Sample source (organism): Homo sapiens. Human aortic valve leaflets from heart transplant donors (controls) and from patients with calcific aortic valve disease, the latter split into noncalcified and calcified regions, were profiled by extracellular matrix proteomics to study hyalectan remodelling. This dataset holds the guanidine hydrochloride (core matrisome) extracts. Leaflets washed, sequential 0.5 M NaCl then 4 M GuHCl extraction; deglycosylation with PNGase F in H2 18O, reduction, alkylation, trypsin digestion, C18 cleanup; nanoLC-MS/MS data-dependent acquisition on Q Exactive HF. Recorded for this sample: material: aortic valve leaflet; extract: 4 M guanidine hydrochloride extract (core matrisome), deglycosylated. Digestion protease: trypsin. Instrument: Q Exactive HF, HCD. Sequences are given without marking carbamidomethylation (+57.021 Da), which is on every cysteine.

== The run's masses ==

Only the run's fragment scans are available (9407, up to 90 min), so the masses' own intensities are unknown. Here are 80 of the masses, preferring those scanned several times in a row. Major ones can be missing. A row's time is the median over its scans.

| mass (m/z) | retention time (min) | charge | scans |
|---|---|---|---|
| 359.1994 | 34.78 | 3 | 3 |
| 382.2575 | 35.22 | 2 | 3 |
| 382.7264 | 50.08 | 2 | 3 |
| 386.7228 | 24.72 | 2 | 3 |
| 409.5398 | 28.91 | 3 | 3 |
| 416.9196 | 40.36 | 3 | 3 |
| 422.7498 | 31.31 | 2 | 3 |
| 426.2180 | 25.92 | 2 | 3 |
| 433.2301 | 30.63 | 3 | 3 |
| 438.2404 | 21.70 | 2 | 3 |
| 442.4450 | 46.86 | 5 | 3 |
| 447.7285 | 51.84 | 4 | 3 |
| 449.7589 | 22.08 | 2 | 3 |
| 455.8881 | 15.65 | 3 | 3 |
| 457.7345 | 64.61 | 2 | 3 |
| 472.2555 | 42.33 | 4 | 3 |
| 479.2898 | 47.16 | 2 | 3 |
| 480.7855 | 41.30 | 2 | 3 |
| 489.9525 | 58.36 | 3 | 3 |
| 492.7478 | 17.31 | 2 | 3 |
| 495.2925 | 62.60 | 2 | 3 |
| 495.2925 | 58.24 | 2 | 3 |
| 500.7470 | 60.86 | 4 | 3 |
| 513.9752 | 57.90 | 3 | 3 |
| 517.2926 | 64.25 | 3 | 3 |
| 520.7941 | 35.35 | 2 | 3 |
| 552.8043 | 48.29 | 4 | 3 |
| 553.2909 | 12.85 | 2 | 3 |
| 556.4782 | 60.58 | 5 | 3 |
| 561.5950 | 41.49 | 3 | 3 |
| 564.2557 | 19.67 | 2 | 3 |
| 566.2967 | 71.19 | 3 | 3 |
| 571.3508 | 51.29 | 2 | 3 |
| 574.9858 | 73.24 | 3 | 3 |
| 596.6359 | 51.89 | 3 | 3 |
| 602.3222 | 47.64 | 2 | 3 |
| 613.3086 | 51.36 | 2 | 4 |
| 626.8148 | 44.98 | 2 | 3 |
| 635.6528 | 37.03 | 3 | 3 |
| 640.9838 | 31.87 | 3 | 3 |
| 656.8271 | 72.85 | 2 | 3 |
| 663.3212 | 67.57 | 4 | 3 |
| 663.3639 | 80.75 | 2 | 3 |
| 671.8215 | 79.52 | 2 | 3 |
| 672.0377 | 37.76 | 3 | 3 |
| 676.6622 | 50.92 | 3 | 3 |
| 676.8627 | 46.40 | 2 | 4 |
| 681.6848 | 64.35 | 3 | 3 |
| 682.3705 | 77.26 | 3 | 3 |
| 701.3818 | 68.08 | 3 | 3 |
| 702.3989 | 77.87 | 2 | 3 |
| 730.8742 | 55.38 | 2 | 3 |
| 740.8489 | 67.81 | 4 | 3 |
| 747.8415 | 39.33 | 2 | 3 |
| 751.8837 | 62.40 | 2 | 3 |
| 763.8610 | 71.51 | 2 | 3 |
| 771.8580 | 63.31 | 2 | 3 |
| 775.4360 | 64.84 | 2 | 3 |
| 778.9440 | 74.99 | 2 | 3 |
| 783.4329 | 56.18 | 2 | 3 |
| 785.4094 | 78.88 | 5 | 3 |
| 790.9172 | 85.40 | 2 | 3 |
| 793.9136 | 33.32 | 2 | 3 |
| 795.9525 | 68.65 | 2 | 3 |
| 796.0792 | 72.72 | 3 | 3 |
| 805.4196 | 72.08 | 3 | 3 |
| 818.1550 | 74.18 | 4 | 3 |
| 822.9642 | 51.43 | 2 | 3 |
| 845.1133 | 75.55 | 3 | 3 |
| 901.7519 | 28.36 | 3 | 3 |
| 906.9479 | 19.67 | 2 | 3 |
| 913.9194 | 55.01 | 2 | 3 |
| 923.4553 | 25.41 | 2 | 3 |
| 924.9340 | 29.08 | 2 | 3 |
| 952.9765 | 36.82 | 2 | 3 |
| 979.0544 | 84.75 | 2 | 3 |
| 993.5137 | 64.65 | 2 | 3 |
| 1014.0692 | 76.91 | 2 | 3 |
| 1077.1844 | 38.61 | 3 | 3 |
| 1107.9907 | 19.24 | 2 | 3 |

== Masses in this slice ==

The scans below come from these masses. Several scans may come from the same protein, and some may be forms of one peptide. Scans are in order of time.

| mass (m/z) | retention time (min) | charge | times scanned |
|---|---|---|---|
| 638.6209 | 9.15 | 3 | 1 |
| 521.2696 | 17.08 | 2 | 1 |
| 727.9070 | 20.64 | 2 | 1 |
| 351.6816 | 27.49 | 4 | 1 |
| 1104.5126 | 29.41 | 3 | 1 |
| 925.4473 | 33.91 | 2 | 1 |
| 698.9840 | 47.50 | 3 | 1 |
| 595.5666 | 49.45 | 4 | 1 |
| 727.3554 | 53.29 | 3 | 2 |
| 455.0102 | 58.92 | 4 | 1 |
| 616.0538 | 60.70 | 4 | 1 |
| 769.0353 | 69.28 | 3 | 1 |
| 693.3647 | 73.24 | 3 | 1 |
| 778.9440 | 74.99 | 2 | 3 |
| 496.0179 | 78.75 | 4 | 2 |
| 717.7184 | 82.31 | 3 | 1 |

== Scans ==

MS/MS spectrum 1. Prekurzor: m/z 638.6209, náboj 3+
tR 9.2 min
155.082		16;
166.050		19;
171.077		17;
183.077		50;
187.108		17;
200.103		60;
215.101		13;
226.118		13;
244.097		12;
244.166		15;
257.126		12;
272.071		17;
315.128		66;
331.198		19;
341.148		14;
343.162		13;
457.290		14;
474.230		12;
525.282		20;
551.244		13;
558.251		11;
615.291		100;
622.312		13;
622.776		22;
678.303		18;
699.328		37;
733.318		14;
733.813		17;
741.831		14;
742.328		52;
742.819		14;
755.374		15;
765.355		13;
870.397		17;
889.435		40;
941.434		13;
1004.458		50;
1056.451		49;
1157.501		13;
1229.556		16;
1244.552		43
Identified fragments: 244.166 is y2 | 331.198 is y3 | 525.282 is y5 | 755.374 is y7 | 870.397 is y8 | 941.434 is y9 | 1056.451 is y10 | 1157.501 is y11 | 1244.552 is y12 | 622.776 is y12²⁺ | 200.103 is b2 | 315.128 is b3 | 226.118 is y4-NH3²⁺ | 678.303 is y13-NH3²⁺ | 741.831 is y14-H2O²⁺ | 742.328 is y14-NH3²⁺ | 183.077 is b2-NH3 | 187.108 is internal-DV-CO | 215.101 is internal-DV | 257.126 is internal-QQ | 343.162 is internal-QDV
Match: AQDVQQSTDADTEGHSPK, 0.99

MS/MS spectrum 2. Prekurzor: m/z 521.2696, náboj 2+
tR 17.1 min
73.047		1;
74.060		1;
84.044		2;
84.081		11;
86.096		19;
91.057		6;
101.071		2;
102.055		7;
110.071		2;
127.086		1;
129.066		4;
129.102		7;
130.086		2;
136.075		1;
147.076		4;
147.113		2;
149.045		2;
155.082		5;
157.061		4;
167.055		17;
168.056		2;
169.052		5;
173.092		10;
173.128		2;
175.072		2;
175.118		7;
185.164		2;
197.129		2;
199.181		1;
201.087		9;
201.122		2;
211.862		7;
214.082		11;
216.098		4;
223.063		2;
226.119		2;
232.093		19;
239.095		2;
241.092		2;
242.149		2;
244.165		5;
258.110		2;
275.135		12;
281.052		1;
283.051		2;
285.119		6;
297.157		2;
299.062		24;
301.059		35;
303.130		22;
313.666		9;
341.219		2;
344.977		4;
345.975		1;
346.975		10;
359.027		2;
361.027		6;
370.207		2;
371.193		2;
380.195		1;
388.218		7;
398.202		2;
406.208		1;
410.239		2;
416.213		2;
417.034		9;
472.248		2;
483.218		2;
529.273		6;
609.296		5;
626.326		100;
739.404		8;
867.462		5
Identified fragments: 175.118 is y1 | 472.248 is y4 | 529.273 is y5 | 626.326 is y6 | 313.666 is y6²⁺ | 739.404 is y7 | 370.207 is y7²⁺ | 867.462 is y9 | 175.072 is b2 | 232.093 is b3 | 303.130 is b4 | 416.213 is b5 | 609.296 is y6-NH3 | 157.061 is b2-H2O | 214.082 is b3-H2O | 285.119 is b4-H2O | 398.202 is b5-H2O | 147.076 is a2 | 275.135 is a4 | 388.218 is a5 | 101.071 is internal-GA-CO | 127.086 is internal-PG-CO | 129.066 is internal-GA | 155.082 is internal-PG | 173.092 is internal-AE-CO | 201.087 is internal-AE | 216.098 is internal-SGA | 226.119 is internal-GPA | 242.149 is internal-GAL | 84.044 is imm(E-H2O) | 86.096 is imm(L/I) | 102.055 is imm(E)
Match: SSGALPGPAER, 0.99

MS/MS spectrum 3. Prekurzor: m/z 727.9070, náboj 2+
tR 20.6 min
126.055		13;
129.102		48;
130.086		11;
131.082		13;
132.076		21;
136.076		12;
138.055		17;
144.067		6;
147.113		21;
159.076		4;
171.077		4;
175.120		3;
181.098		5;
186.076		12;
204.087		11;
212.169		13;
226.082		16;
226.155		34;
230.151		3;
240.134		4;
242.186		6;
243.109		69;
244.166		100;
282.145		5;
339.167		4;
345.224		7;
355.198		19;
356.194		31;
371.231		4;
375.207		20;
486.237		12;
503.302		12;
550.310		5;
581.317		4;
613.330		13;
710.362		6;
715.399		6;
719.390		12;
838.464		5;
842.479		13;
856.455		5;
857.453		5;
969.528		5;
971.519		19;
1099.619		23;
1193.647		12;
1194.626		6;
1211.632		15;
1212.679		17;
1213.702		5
Identified fragments: 147.113 is y1 | 244.166 is y2 | 375.207 is y3 | 503.302 is y4 | 842.479 is y7 | 971.519 is y8 | 1099.619 is y9 | 550.310 is y9²⁺ | 243.109 is b2 | 356.194 is b3 | 613.330 is b5 | 1211.632 is b10 | 129.102 is y1-H2O | 130.086 is y1-NH3 | 226.155 is y2-H2O | 226.082 is b2-NH3 | 339.167 is b3-NH3 | 355.198 is b6-NH3²⁺ | 1193.647 is b10-H2O | 1194.626 is b10-NH3 | 719.390 is prec-NH3²⁺ | 242.186 is internal-LK | 371.231 is internal-LKE | 486.237 is internal-PEKM
Match: NQLKELPEKMPK, 0.99

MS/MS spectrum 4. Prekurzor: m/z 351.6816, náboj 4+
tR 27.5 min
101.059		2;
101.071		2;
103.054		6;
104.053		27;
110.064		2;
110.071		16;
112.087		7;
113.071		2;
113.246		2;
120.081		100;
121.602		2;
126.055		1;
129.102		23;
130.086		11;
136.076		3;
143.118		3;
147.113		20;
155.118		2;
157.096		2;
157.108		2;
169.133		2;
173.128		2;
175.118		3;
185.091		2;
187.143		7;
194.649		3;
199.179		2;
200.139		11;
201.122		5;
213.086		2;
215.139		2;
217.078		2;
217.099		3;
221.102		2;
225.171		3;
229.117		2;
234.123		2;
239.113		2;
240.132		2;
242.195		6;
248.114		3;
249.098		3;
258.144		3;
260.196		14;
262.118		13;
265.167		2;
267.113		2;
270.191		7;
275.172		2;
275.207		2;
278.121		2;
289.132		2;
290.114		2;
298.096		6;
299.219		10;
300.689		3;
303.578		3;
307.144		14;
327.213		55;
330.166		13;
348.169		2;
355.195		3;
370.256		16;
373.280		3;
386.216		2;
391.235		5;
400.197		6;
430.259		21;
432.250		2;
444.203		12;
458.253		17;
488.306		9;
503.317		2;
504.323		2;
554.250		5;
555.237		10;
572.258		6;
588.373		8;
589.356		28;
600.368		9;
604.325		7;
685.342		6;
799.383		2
Identified fragments: 147.113 is y1 | 307.144 is y2 | 444.203 is y3 | 572.258 is y4 | 685.342 is y5 | 229.117 is y5³⁺ | 799.383 is y6 | 400.197 is y6²⁺ | 270.191 is b2 | 327.213 is b3 | 458.253 is b4 | 129.102 is y1-H2O | 130.086 is y1-NH3 | 289.132 is y2-H2O | 290.114 is y2-NH3 | 554.250 is y4-H2O | 555.237 is y4-NH3 | 278.121 is y4-NH3²⁺ | 242.195 is a2 | 299.219 is a3 | 430.259 is a4 | 234.123 is internal-FN-CO | 262.118 is internal-FN | 298.096 is internal-HC | 101.071 is imm(Q) | 104.053 is imm(M) | 110.071 is imm(H) | 112.087 is imm(R-NH3) | 120.081 is imm(F)
Match: RLGMFNIQHCK, 0.99

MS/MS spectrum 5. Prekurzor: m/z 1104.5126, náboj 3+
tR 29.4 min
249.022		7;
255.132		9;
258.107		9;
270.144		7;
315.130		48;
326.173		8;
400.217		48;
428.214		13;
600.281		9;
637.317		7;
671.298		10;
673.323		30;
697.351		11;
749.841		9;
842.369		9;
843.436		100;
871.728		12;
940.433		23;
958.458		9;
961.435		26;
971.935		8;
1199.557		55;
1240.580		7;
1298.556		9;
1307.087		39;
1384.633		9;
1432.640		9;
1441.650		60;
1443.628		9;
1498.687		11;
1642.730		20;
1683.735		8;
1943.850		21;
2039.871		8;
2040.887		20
Identified fragments: no ion series assigned
Match: none found

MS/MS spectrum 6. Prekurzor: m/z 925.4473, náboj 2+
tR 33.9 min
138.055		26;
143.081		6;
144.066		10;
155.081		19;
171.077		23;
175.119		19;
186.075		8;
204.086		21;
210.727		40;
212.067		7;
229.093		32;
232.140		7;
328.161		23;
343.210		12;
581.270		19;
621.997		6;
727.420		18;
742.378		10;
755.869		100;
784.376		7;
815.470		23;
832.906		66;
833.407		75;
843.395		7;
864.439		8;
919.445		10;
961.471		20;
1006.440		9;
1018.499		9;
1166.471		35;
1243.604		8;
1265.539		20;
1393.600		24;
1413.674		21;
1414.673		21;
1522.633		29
Identified fragments: 175.119 is y1 | 232.140 is y2 | 581.270 is y5 | 961.471 is y9 | 1018.499 is y10 | 1243.604 is y12 | 1413.674 is y14 | 755.869 is y15²⁺ | 784.376 is y16²⁺ | 832.906 is y17²⁺ | 833.407 is y17²⁺ M+1 | 1414.673 is y14 M+1
Match: GQPGPP(ox)GPQGPP(ox)GIGYEGR, 0.70 or something else, 0.30

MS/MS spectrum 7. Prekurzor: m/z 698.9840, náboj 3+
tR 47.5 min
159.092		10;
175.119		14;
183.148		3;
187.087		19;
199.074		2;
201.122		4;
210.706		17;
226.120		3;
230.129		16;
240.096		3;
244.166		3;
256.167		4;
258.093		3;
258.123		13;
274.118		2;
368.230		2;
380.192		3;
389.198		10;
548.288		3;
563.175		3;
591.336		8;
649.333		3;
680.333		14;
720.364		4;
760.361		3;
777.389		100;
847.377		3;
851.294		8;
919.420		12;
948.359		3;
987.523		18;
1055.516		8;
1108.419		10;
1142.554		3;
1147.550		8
Identified fragments: 175.119 is y1 | 680.333 is y6 | 777.389 is y7 | 389.198 is y7²⁺ | 987.523 is y9 | 1147.550 is y10 | 847.377 is y14²⁺ | 919.420 is y16²⁺ | 258.123 is b2 | 1108.419 is b9 | 760.361 is y7-NH3 | 380.192 is y7-H2O²⁺ | 230.129 is a2 | 159.092 is imm(W)
Match: AWGSECEKCPLPGTEAFR, 0.90

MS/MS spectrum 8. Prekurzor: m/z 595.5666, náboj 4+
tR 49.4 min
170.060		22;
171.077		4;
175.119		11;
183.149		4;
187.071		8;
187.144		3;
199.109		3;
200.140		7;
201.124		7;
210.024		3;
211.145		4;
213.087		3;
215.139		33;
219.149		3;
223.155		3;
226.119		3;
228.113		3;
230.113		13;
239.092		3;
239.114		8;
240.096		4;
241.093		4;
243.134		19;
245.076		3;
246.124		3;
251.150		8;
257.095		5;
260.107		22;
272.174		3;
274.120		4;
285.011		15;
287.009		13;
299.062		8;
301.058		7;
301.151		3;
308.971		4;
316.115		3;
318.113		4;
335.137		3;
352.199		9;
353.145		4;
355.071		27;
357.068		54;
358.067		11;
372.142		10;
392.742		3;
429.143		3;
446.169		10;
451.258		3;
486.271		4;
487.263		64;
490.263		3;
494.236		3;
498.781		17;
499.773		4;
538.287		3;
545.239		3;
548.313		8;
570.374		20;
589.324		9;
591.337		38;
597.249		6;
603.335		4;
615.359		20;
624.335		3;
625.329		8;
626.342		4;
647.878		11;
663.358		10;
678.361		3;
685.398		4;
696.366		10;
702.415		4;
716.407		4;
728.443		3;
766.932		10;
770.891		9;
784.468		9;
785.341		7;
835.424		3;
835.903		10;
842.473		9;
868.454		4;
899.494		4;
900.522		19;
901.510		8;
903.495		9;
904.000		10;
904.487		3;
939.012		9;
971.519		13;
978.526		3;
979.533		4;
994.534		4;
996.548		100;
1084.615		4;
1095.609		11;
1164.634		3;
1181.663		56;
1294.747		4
Identified fragments: 175.119 is y1 | 487.263 is y4 | 615.359 is y5 | 728.443 is y6 | 842.473 is y7 | 971.519 is y8 | 486.271 is y8²⁺ | 1084.615 is y9 | 1181.663 is y10 | 591.337 is y10²⁺ | 1294.747 is y11 | 647.878 is y11²⁺ | 716.407 is y12²⁺ | 766.932 is y13²⁺ | 903.495 is y16²⁺ | 939.012 is y17²⁺ | 626.342 is y17³⁺ | 274.120 is b2 | 1164.634 is y10-NH3 | 994.534 is y18-NH3²⁺ | 246.124 is a2 | 301.151 is internal-TQA | 352.199 is internal-THL | 904.000 is y16²⁺ M+1
Match: WSTQASSVTHLPIENLKPNTR, 0.99
Likely co-fragmented peptide: IEGEMQVPDVDIRGPK [z=3] - 243.134 is b2 | 570.374 is y5 | 685.398 is y6 | 784.468 is y7 | 899.494 is y8 | 996.548 is y9

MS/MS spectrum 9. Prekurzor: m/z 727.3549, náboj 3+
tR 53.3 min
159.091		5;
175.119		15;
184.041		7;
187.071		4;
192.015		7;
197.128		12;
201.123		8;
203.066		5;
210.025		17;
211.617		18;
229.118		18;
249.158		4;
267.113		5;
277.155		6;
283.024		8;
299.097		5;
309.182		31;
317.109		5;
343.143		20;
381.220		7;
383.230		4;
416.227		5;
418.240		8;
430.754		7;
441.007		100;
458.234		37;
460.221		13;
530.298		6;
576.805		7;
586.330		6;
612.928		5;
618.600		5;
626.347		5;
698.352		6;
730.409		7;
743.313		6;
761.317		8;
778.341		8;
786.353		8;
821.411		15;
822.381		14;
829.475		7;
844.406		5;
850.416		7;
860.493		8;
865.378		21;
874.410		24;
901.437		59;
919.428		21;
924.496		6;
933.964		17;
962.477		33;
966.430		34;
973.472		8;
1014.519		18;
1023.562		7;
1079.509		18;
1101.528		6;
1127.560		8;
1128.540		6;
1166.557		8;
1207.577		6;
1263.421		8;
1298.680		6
Identified fragments: 175.119 is y1 | 418.240 is y4 | 778.341 is y7 | 865.378 is y8 | 966.430 is y9 | 1079.509 is y10 | 1207.577 is y11 | 761.317 is b7 | 874.410 is b8 | 973.472 is b9 | 1101.528 is b10 | 343.143 is b3-NH3 | 743.313 is b7-H2O
Match: KACNDATLVQITSNMDSVGR, 0.90

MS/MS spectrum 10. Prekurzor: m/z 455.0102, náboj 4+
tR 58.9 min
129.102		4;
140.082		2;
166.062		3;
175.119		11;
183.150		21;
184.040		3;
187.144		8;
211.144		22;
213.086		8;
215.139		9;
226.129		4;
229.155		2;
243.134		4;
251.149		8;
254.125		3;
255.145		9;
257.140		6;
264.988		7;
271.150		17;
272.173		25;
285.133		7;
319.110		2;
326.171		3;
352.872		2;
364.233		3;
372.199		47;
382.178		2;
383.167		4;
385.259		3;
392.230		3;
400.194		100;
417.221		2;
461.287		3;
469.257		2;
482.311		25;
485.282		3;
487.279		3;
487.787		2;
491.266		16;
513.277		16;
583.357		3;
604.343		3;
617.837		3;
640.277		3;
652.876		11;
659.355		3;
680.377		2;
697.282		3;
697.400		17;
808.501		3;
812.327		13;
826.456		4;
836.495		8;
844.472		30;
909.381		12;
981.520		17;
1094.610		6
Identified fragments: 175.119 is y1 | 272.173 is y2 | 385.259 is y3 | 482.311 is y4 | 583.357 is y5 | 697.400 is y6 | 844.472 is y7 | 981.520 is y8 | 491.266 is y8²⁺ | 1094.610 is y9 | 604.343 is y10²⁺ | 652.876 is y11²⁺ | 271.150 is b2 | 400.194 is b3 | 513.277 is b4 | 257.140 is b4²⁺ | 836.495 is b7 | 487.279 is b8²⁺ | 617.837 is b10²⁺ | 255.145 is y2-NH3 | 680.377 is y6-NH3 | 826.456 is y7-H2O | 254.125 is b2-NH3 | 382.178 is b3-H2O | 383.167 is b3-NH3 | 659.355 is b11-H2O²⁺ | 372.199 is a3 | 485.282 is a4 | 808.501 is a7 | 183.150 is internal-IP-CO | 211.144 is internal-IP | 215.139 is internal-EI-CO | 243.134 is internal-EI | 251.149 is internal-IH | 285.133 is internal-HF | 364.233 is internal-LIH | 461.287 is internal-PLIH
Match: RNEIPLIHFNTPIPR, 0.99

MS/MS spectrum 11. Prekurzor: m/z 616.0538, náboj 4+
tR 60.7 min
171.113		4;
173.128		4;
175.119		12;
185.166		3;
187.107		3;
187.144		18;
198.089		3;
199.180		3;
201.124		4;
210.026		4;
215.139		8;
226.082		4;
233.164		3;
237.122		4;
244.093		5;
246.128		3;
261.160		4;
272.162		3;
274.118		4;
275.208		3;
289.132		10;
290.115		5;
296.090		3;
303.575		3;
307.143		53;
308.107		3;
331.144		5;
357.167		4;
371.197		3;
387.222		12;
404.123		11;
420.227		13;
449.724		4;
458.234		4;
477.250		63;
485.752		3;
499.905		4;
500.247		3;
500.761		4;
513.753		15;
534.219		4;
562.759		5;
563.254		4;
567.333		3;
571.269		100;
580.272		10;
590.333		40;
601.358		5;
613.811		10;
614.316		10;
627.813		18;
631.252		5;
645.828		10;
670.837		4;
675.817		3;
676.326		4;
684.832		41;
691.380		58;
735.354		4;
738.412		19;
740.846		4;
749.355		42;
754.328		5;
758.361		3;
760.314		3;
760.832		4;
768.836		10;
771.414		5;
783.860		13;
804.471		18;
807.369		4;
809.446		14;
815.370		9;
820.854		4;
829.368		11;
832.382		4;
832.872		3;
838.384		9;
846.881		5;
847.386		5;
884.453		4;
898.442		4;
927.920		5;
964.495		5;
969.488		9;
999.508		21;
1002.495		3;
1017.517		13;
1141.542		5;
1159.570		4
Identified fragments: 307.143 is y2 | 420.227 is y3 | 477.250 is y4 | 590.333 is y5 | 691.380 is y6 | 804.471 is y7 | 964.495 is y8 | 289.132 is y2-H2O | 290.115 is y2-NH3 | 272.162 is internal-TLG | 331.144 is internal-GLC | 404.123 is internal-CQD
Match: RLNLTHCQDIN(deam)ECLTLGLCK at M+2, 0.45 or RLN(deam)LTHCQDINECLTLGLCK at M+2, 0.25 or RLNLTHCQDINECLTLGLCK at M+3, 0.10 or RLNLTHCQ(deam)DINECLTLGLCK at M+2, 0.10

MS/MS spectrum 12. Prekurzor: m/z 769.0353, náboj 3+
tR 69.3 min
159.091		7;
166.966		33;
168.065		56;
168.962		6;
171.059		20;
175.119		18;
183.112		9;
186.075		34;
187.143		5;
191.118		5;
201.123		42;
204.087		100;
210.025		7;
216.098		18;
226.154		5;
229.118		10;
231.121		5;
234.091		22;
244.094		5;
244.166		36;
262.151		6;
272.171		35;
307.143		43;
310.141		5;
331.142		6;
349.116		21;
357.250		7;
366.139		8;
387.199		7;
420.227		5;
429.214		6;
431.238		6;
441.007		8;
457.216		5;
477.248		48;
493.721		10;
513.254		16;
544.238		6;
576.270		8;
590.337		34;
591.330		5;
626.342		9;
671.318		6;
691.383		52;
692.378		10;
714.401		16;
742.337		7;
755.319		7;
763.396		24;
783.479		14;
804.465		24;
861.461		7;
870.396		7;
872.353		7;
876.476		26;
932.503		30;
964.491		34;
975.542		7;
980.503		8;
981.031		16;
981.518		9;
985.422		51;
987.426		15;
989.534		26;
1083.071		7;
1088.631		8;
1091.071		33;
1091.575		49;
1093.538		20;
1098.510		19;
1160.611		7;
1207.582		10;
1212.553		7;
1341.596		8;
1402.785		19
Identified fragments: 307.143 is y2 | 420.227 is y3 | 477.248 is y4 | 590.337 is y5 | 691.383 is y6 | 804.465 is y7 | 964.491 is y8 | 1093.538 is y9 | 1207.582 is y10 | 229.118 is b2 | 201.123 is a2 | 331.142 is internal-GLC
Match: LN(deam)LTHCQDINECLTLGLCK at M+2, 0.90

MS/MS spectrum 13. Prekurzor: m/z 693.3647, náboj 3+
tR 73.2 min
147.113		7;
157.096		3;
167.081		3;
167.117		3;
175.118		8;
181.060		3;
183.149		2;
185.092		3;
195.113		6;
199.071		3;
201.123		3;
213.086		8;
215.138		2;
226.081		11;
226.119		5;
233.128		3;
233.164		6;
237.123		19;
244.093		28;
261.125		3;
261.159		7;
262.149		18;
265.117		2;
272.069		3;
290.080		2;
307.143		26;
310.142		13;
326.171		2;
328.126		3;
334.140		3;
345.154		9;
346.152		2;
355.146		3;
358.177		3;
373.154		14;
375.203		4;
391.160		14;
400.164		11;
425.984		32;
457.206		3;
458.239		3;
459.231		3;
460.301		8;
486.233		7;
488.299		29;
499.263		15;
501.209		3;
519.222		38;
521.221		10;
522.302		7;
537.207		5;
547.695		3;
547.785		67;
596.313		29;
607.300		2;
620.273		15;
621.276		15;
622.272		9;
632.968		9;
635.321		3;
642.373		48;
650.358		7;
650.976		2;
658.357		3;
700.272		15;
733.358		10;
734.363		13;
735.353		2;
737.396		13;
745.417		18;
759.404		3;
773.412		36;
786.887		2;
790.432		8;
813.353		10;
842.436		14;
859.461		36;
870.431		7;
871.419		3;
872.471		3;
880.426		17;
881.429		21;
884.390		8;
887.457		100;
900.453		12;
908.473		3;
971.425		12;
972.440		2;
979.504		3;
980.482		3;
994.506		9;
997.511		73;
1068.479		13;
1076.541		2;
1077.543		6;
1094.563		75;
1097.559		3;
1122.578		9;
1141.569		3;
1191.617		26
Identified fragments: 175.118 is y1 | 262.149 is y2 | 522.302 is y4 | 650.358 is y5 | 737.396 is y6 | 900.453 is y7 | 997.511 is y8 | 499.263 is y8²⁺ | 1094.563 is y9 | 547.785 is y9²⁺ | 1191.617 is y10 | 596.313 is y10²⁺ | 488.299 is b4 | 642.373 is b6 | 773.412 is b7 | 887.457 is b8 | 979.504 is y8-H2O | 980.482 is y8-NH3 | 1077.543 is y9-NH3 | 786.887 is y14-H2O²⁺ | 870.431 is b8-NH3 | 460.301 is a4 | 745.417 is a7 | 859.461 is a8 | 167.117 is internal-PP-CO | 195.113 is internal-PP | 201.123 is internal-LS | 233.128 is internal-PY-CO | 233.164 is internal-FL-CO | 261.125 is internal-PY | 261.159 is internal-FL | 358.177 is internal-PPY | 400.164 is internal-PGMN
Match: RAFLPGMNPPPYSQFLSR, 0.90
Likely co-fragmented peptide: ENFLFLTPDCK [z=2] - 147.113 is y1 | 244.093 is b2 | 307.143 is y2 | 391.160 is b3 | 519.222 is y4 | 620.273 is y5 | 733.358 is y6 | 880.426 is y7

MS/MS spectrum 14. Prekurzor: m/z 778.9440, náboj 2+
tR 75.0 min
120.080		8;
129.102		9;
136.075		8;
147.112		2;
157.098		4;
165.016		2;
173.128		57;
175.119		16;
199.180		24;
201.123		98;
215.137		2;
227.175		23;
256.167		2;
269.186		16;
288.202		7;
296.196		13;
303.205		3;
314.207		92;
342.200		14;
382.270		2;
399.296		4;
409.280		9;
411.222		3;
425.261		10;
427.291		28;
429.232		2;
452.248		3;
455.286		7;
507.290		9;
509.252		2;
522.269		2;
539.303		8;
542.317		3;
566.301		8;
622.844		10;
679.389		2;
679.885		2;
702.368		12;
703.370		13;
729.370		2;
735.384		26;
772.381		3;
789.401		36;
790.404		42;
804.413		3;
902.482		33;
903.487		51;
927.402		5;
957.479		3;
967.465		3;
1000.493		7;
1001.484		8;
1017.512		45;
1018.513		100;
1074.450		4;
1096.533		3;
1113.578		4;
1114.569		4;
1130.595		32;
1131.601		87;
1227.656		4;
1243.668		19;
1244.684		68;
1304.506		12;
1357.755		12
Identified fragments: 175.119 is y1 | 288.202 is y2 | 425.261 is y3 | 539.303 is y4 | 702.368 is y5 | 789.401 is y6 | 902.482 is y7 | 1017.512 is y8 | 1130.595 is y9 | 1243.668 is y10 | 201.123 is b2 | 314.207 is b3 | 427.291 is b4 | 1000.493 is y8-NH3 | 1113.578 is y9-NH3 | 296.196 is b3-H2O | 409.280 is b4-H2O | 173.128 is a2 | 399.296 is a4 | 199.180 is internal-LI-CO | 227.175 is internal-LI | 342.200 is internal-LLD | 429.232 is internal-LDLS | 455.286 is internal-ILLD | 136.075 is imm(Y)
Match: SLILLDLSYNHLR, 0.99

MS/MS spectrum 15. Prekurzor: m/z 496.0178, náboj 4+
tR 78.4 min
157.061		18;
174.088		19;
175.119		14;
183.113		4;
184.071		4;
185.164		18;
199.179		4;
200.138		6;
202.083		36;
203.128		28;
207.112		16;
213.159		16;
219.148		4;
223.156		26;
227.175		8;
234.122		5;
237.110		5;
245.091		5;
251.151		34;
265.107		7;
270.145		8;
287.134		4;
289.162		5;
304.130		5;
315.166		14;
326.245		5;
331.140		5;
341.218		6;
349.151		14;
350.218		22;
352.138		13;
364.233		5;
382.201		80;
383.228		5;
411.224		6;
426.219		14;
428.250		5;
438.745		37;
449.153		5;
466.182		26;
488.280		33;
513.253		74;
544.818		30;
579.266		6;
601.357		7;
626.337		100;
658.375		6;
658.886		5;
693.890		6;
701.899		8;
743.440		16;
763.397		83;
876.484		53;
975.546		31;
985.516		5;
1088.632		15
Identified fragments: 175.119 is y1 | 213.159 is b2 | 975.546 is b9 | 488.280 is b9²⁺ | 626.337 is b11²⁺ | 185.164 is a2
Match: VINAINVNHEFDLLDVR, 0.75 or something else, 0.25

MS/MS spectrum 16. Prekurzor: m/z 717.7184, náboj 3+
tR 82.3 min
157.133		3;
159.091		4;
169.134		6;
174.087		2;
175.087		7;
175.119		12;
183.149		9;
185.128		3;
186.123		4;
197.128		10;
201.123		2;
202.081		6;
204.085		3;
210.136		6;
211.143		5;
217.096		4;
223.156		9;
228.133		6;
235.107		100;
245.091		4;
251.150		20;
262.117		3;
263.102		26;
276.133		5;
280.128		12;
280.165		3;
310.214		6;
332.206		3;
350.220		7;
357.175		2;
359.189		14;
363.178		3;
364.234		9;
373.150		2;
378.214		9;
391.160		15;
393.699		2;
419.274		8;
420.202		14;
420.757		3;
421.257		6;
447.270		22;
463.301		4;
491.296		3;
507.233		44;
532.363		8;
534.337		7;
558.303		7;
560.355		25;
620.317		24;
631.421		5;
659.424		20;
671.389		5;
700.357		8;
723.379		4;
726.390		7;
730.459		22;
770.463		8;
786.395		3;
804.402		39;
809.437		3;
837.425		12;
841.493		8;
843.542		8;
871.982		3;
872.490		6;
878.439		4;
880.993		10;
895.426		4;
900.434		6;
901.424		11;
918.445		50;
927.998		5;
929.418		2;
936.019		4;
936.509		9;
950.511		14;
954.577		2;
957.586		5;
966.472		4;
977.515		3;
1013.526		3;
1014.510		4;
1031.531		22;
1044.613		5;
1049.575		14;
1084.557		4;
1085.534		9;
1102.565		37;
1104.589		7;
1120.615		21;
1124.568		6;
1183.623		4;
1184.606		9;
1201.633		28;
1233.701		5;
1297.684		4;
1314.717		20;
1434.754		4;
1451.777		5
Identified fragments: 175.119 is y1 | 363.178 is y3 | 420.202 is y4 | 507.233 is y5 | 620.317 is y6 | 359.189 is y7²⁺ | 804.402 is y8 | 918.445 is y9 | 1031.531 is y10 | 1102.565 is y11 | 1201.633 is y12 | 1314.717 is y13 | 1451.777 is y14 | 726.390 is y14²⁺ | 880.993 is y17²⁺ | 263.102 is b2 | 391.160 is b3 | 837.425 is b7 | 950.511 is b8 | 1049.575 is b9 | 1120.615 is b10 | 1233.701 is b11 | 786.395 is y8-H2O | 393.699 is y8-H2O²⁺ | 900.434 is y9-H2O | 901.424 is y9-NH3 | 1013.526 is y10-H2O | 1014.510 is y10-NH3 | 1084.557 is y11-H2O | 1085.534 is y11-NH3 | 1183.623 is y12-H2O | 1184.606 is y12-NH3 | 1297.684 is y13-NH3 | 871.982 is y17-H2O²⁺ | 936.019 is y18-H2O²⁺ | 936.509 is y18-NH3²⁺ | 245.091 is b2-H2O | 373.150 is b3-H2O | 235.107 is a2 | 157.133 is internal-AL-CO | 169.134 is internal-PV-CO | 174.087 is internal-NS-CO | 183.149 is internal-PL-CO | 185.128 is internal-AL | 197.128 is internal-PV | 201.123 is internal-LS | 202.081 is internal-NS | 211.143 is internal-PL | 223.156 is internal-LH-CO | 228.133 is internal-LN | 251.150 is internal-LH | 276.133 is internal-FQ | 310.214 is internal-PVL | 350.220 is internal-VLH | 364.234 is internal-LHL | 421.257 is internal-HLVA | 447.270 is internal-PVLH | 463.301 is internal-VLHL | 560.355 is internal-PVLHL | 659.424 is internal-PVLHLV | 872.490 is y17-H2O²⁺ M+1
Match: DFQPVLHLVALNSPLSGGMR, 0.99

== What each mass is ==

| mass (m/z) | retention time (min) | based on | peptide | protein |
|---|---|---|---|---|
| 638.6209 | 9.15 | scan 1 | AQDVQQSTDADTEGHSPK | FNDC1 |
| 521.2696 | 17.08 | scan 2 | SSGALPGPAER | LTBP2 |
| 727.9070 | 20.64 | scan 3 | NQLKELPEKMPK | DCN |
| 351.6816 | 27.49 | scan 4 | RLGMFNIQHCK | SERPINA1 |
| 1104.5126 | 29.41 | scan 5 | unknown | - |
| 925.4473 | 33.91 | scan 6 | GQPGPP(ox)GPQGPP(ox)GIGYEGR (uncertain) | COL18A1, if the peptide is right |
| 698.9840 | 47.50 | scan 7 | AWGSECEKCPLPGTEAFR | LTBP2 |
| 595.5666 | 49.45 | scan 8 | WSTQASSVTHLPIENLKPNTR | FNDC1 |
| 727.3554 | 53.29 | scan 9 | KACNDATLVQITSNMDSVGR | GNB4 |
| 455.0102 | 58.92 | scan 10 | RNEIPLIHFNTPIPR | FGF23 |
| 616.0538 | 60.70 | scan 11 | RLNLTHCQDIN(deam)ECLTLGLCK at M+2 (uncertain) | LTBP2 |
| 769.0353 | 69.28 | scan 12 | LN(deam)LTHCQDINECLTLGLCK at M+2 | LTBP2 |
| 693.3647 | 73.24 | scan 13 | RAFLPGMNPPPYSQFLSR | FGF23 |
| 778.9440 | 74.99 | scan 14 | SLILLDLSYNHLR | FMOD |
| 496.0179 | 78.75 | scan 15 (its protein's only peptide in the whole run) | VINAINVNHEFDLLDVR (uncertain) | MGAT3, if the peptide is right (rests on one peptide) |
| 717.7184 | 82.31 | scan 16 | DFQPVLHLVALNSPLSGGMR | COL18A1 |

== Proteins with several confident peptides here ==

- Scans 1 and 8: 2 peptides of Fibronectin type III domain-containing protein 1 (FNDC1, Q4ZHG4). These scans cover residues 949-966 and 1705-1725 of its 1894 residues.
- Scans 2, 7, 11 and 12: 4 peptides of Latent-transforming growth factor beta-binding protein 2 (LTBP2, Q14767). These scans cover residues 614-633, 704-721 and 760-770 of its 1821 residues.
- Scans 10 and 13: 2 peptides of Fibroblast growth factor 23 (FGF23, Q9GZV9). These scans cover residues 143-175 of its 251 residues.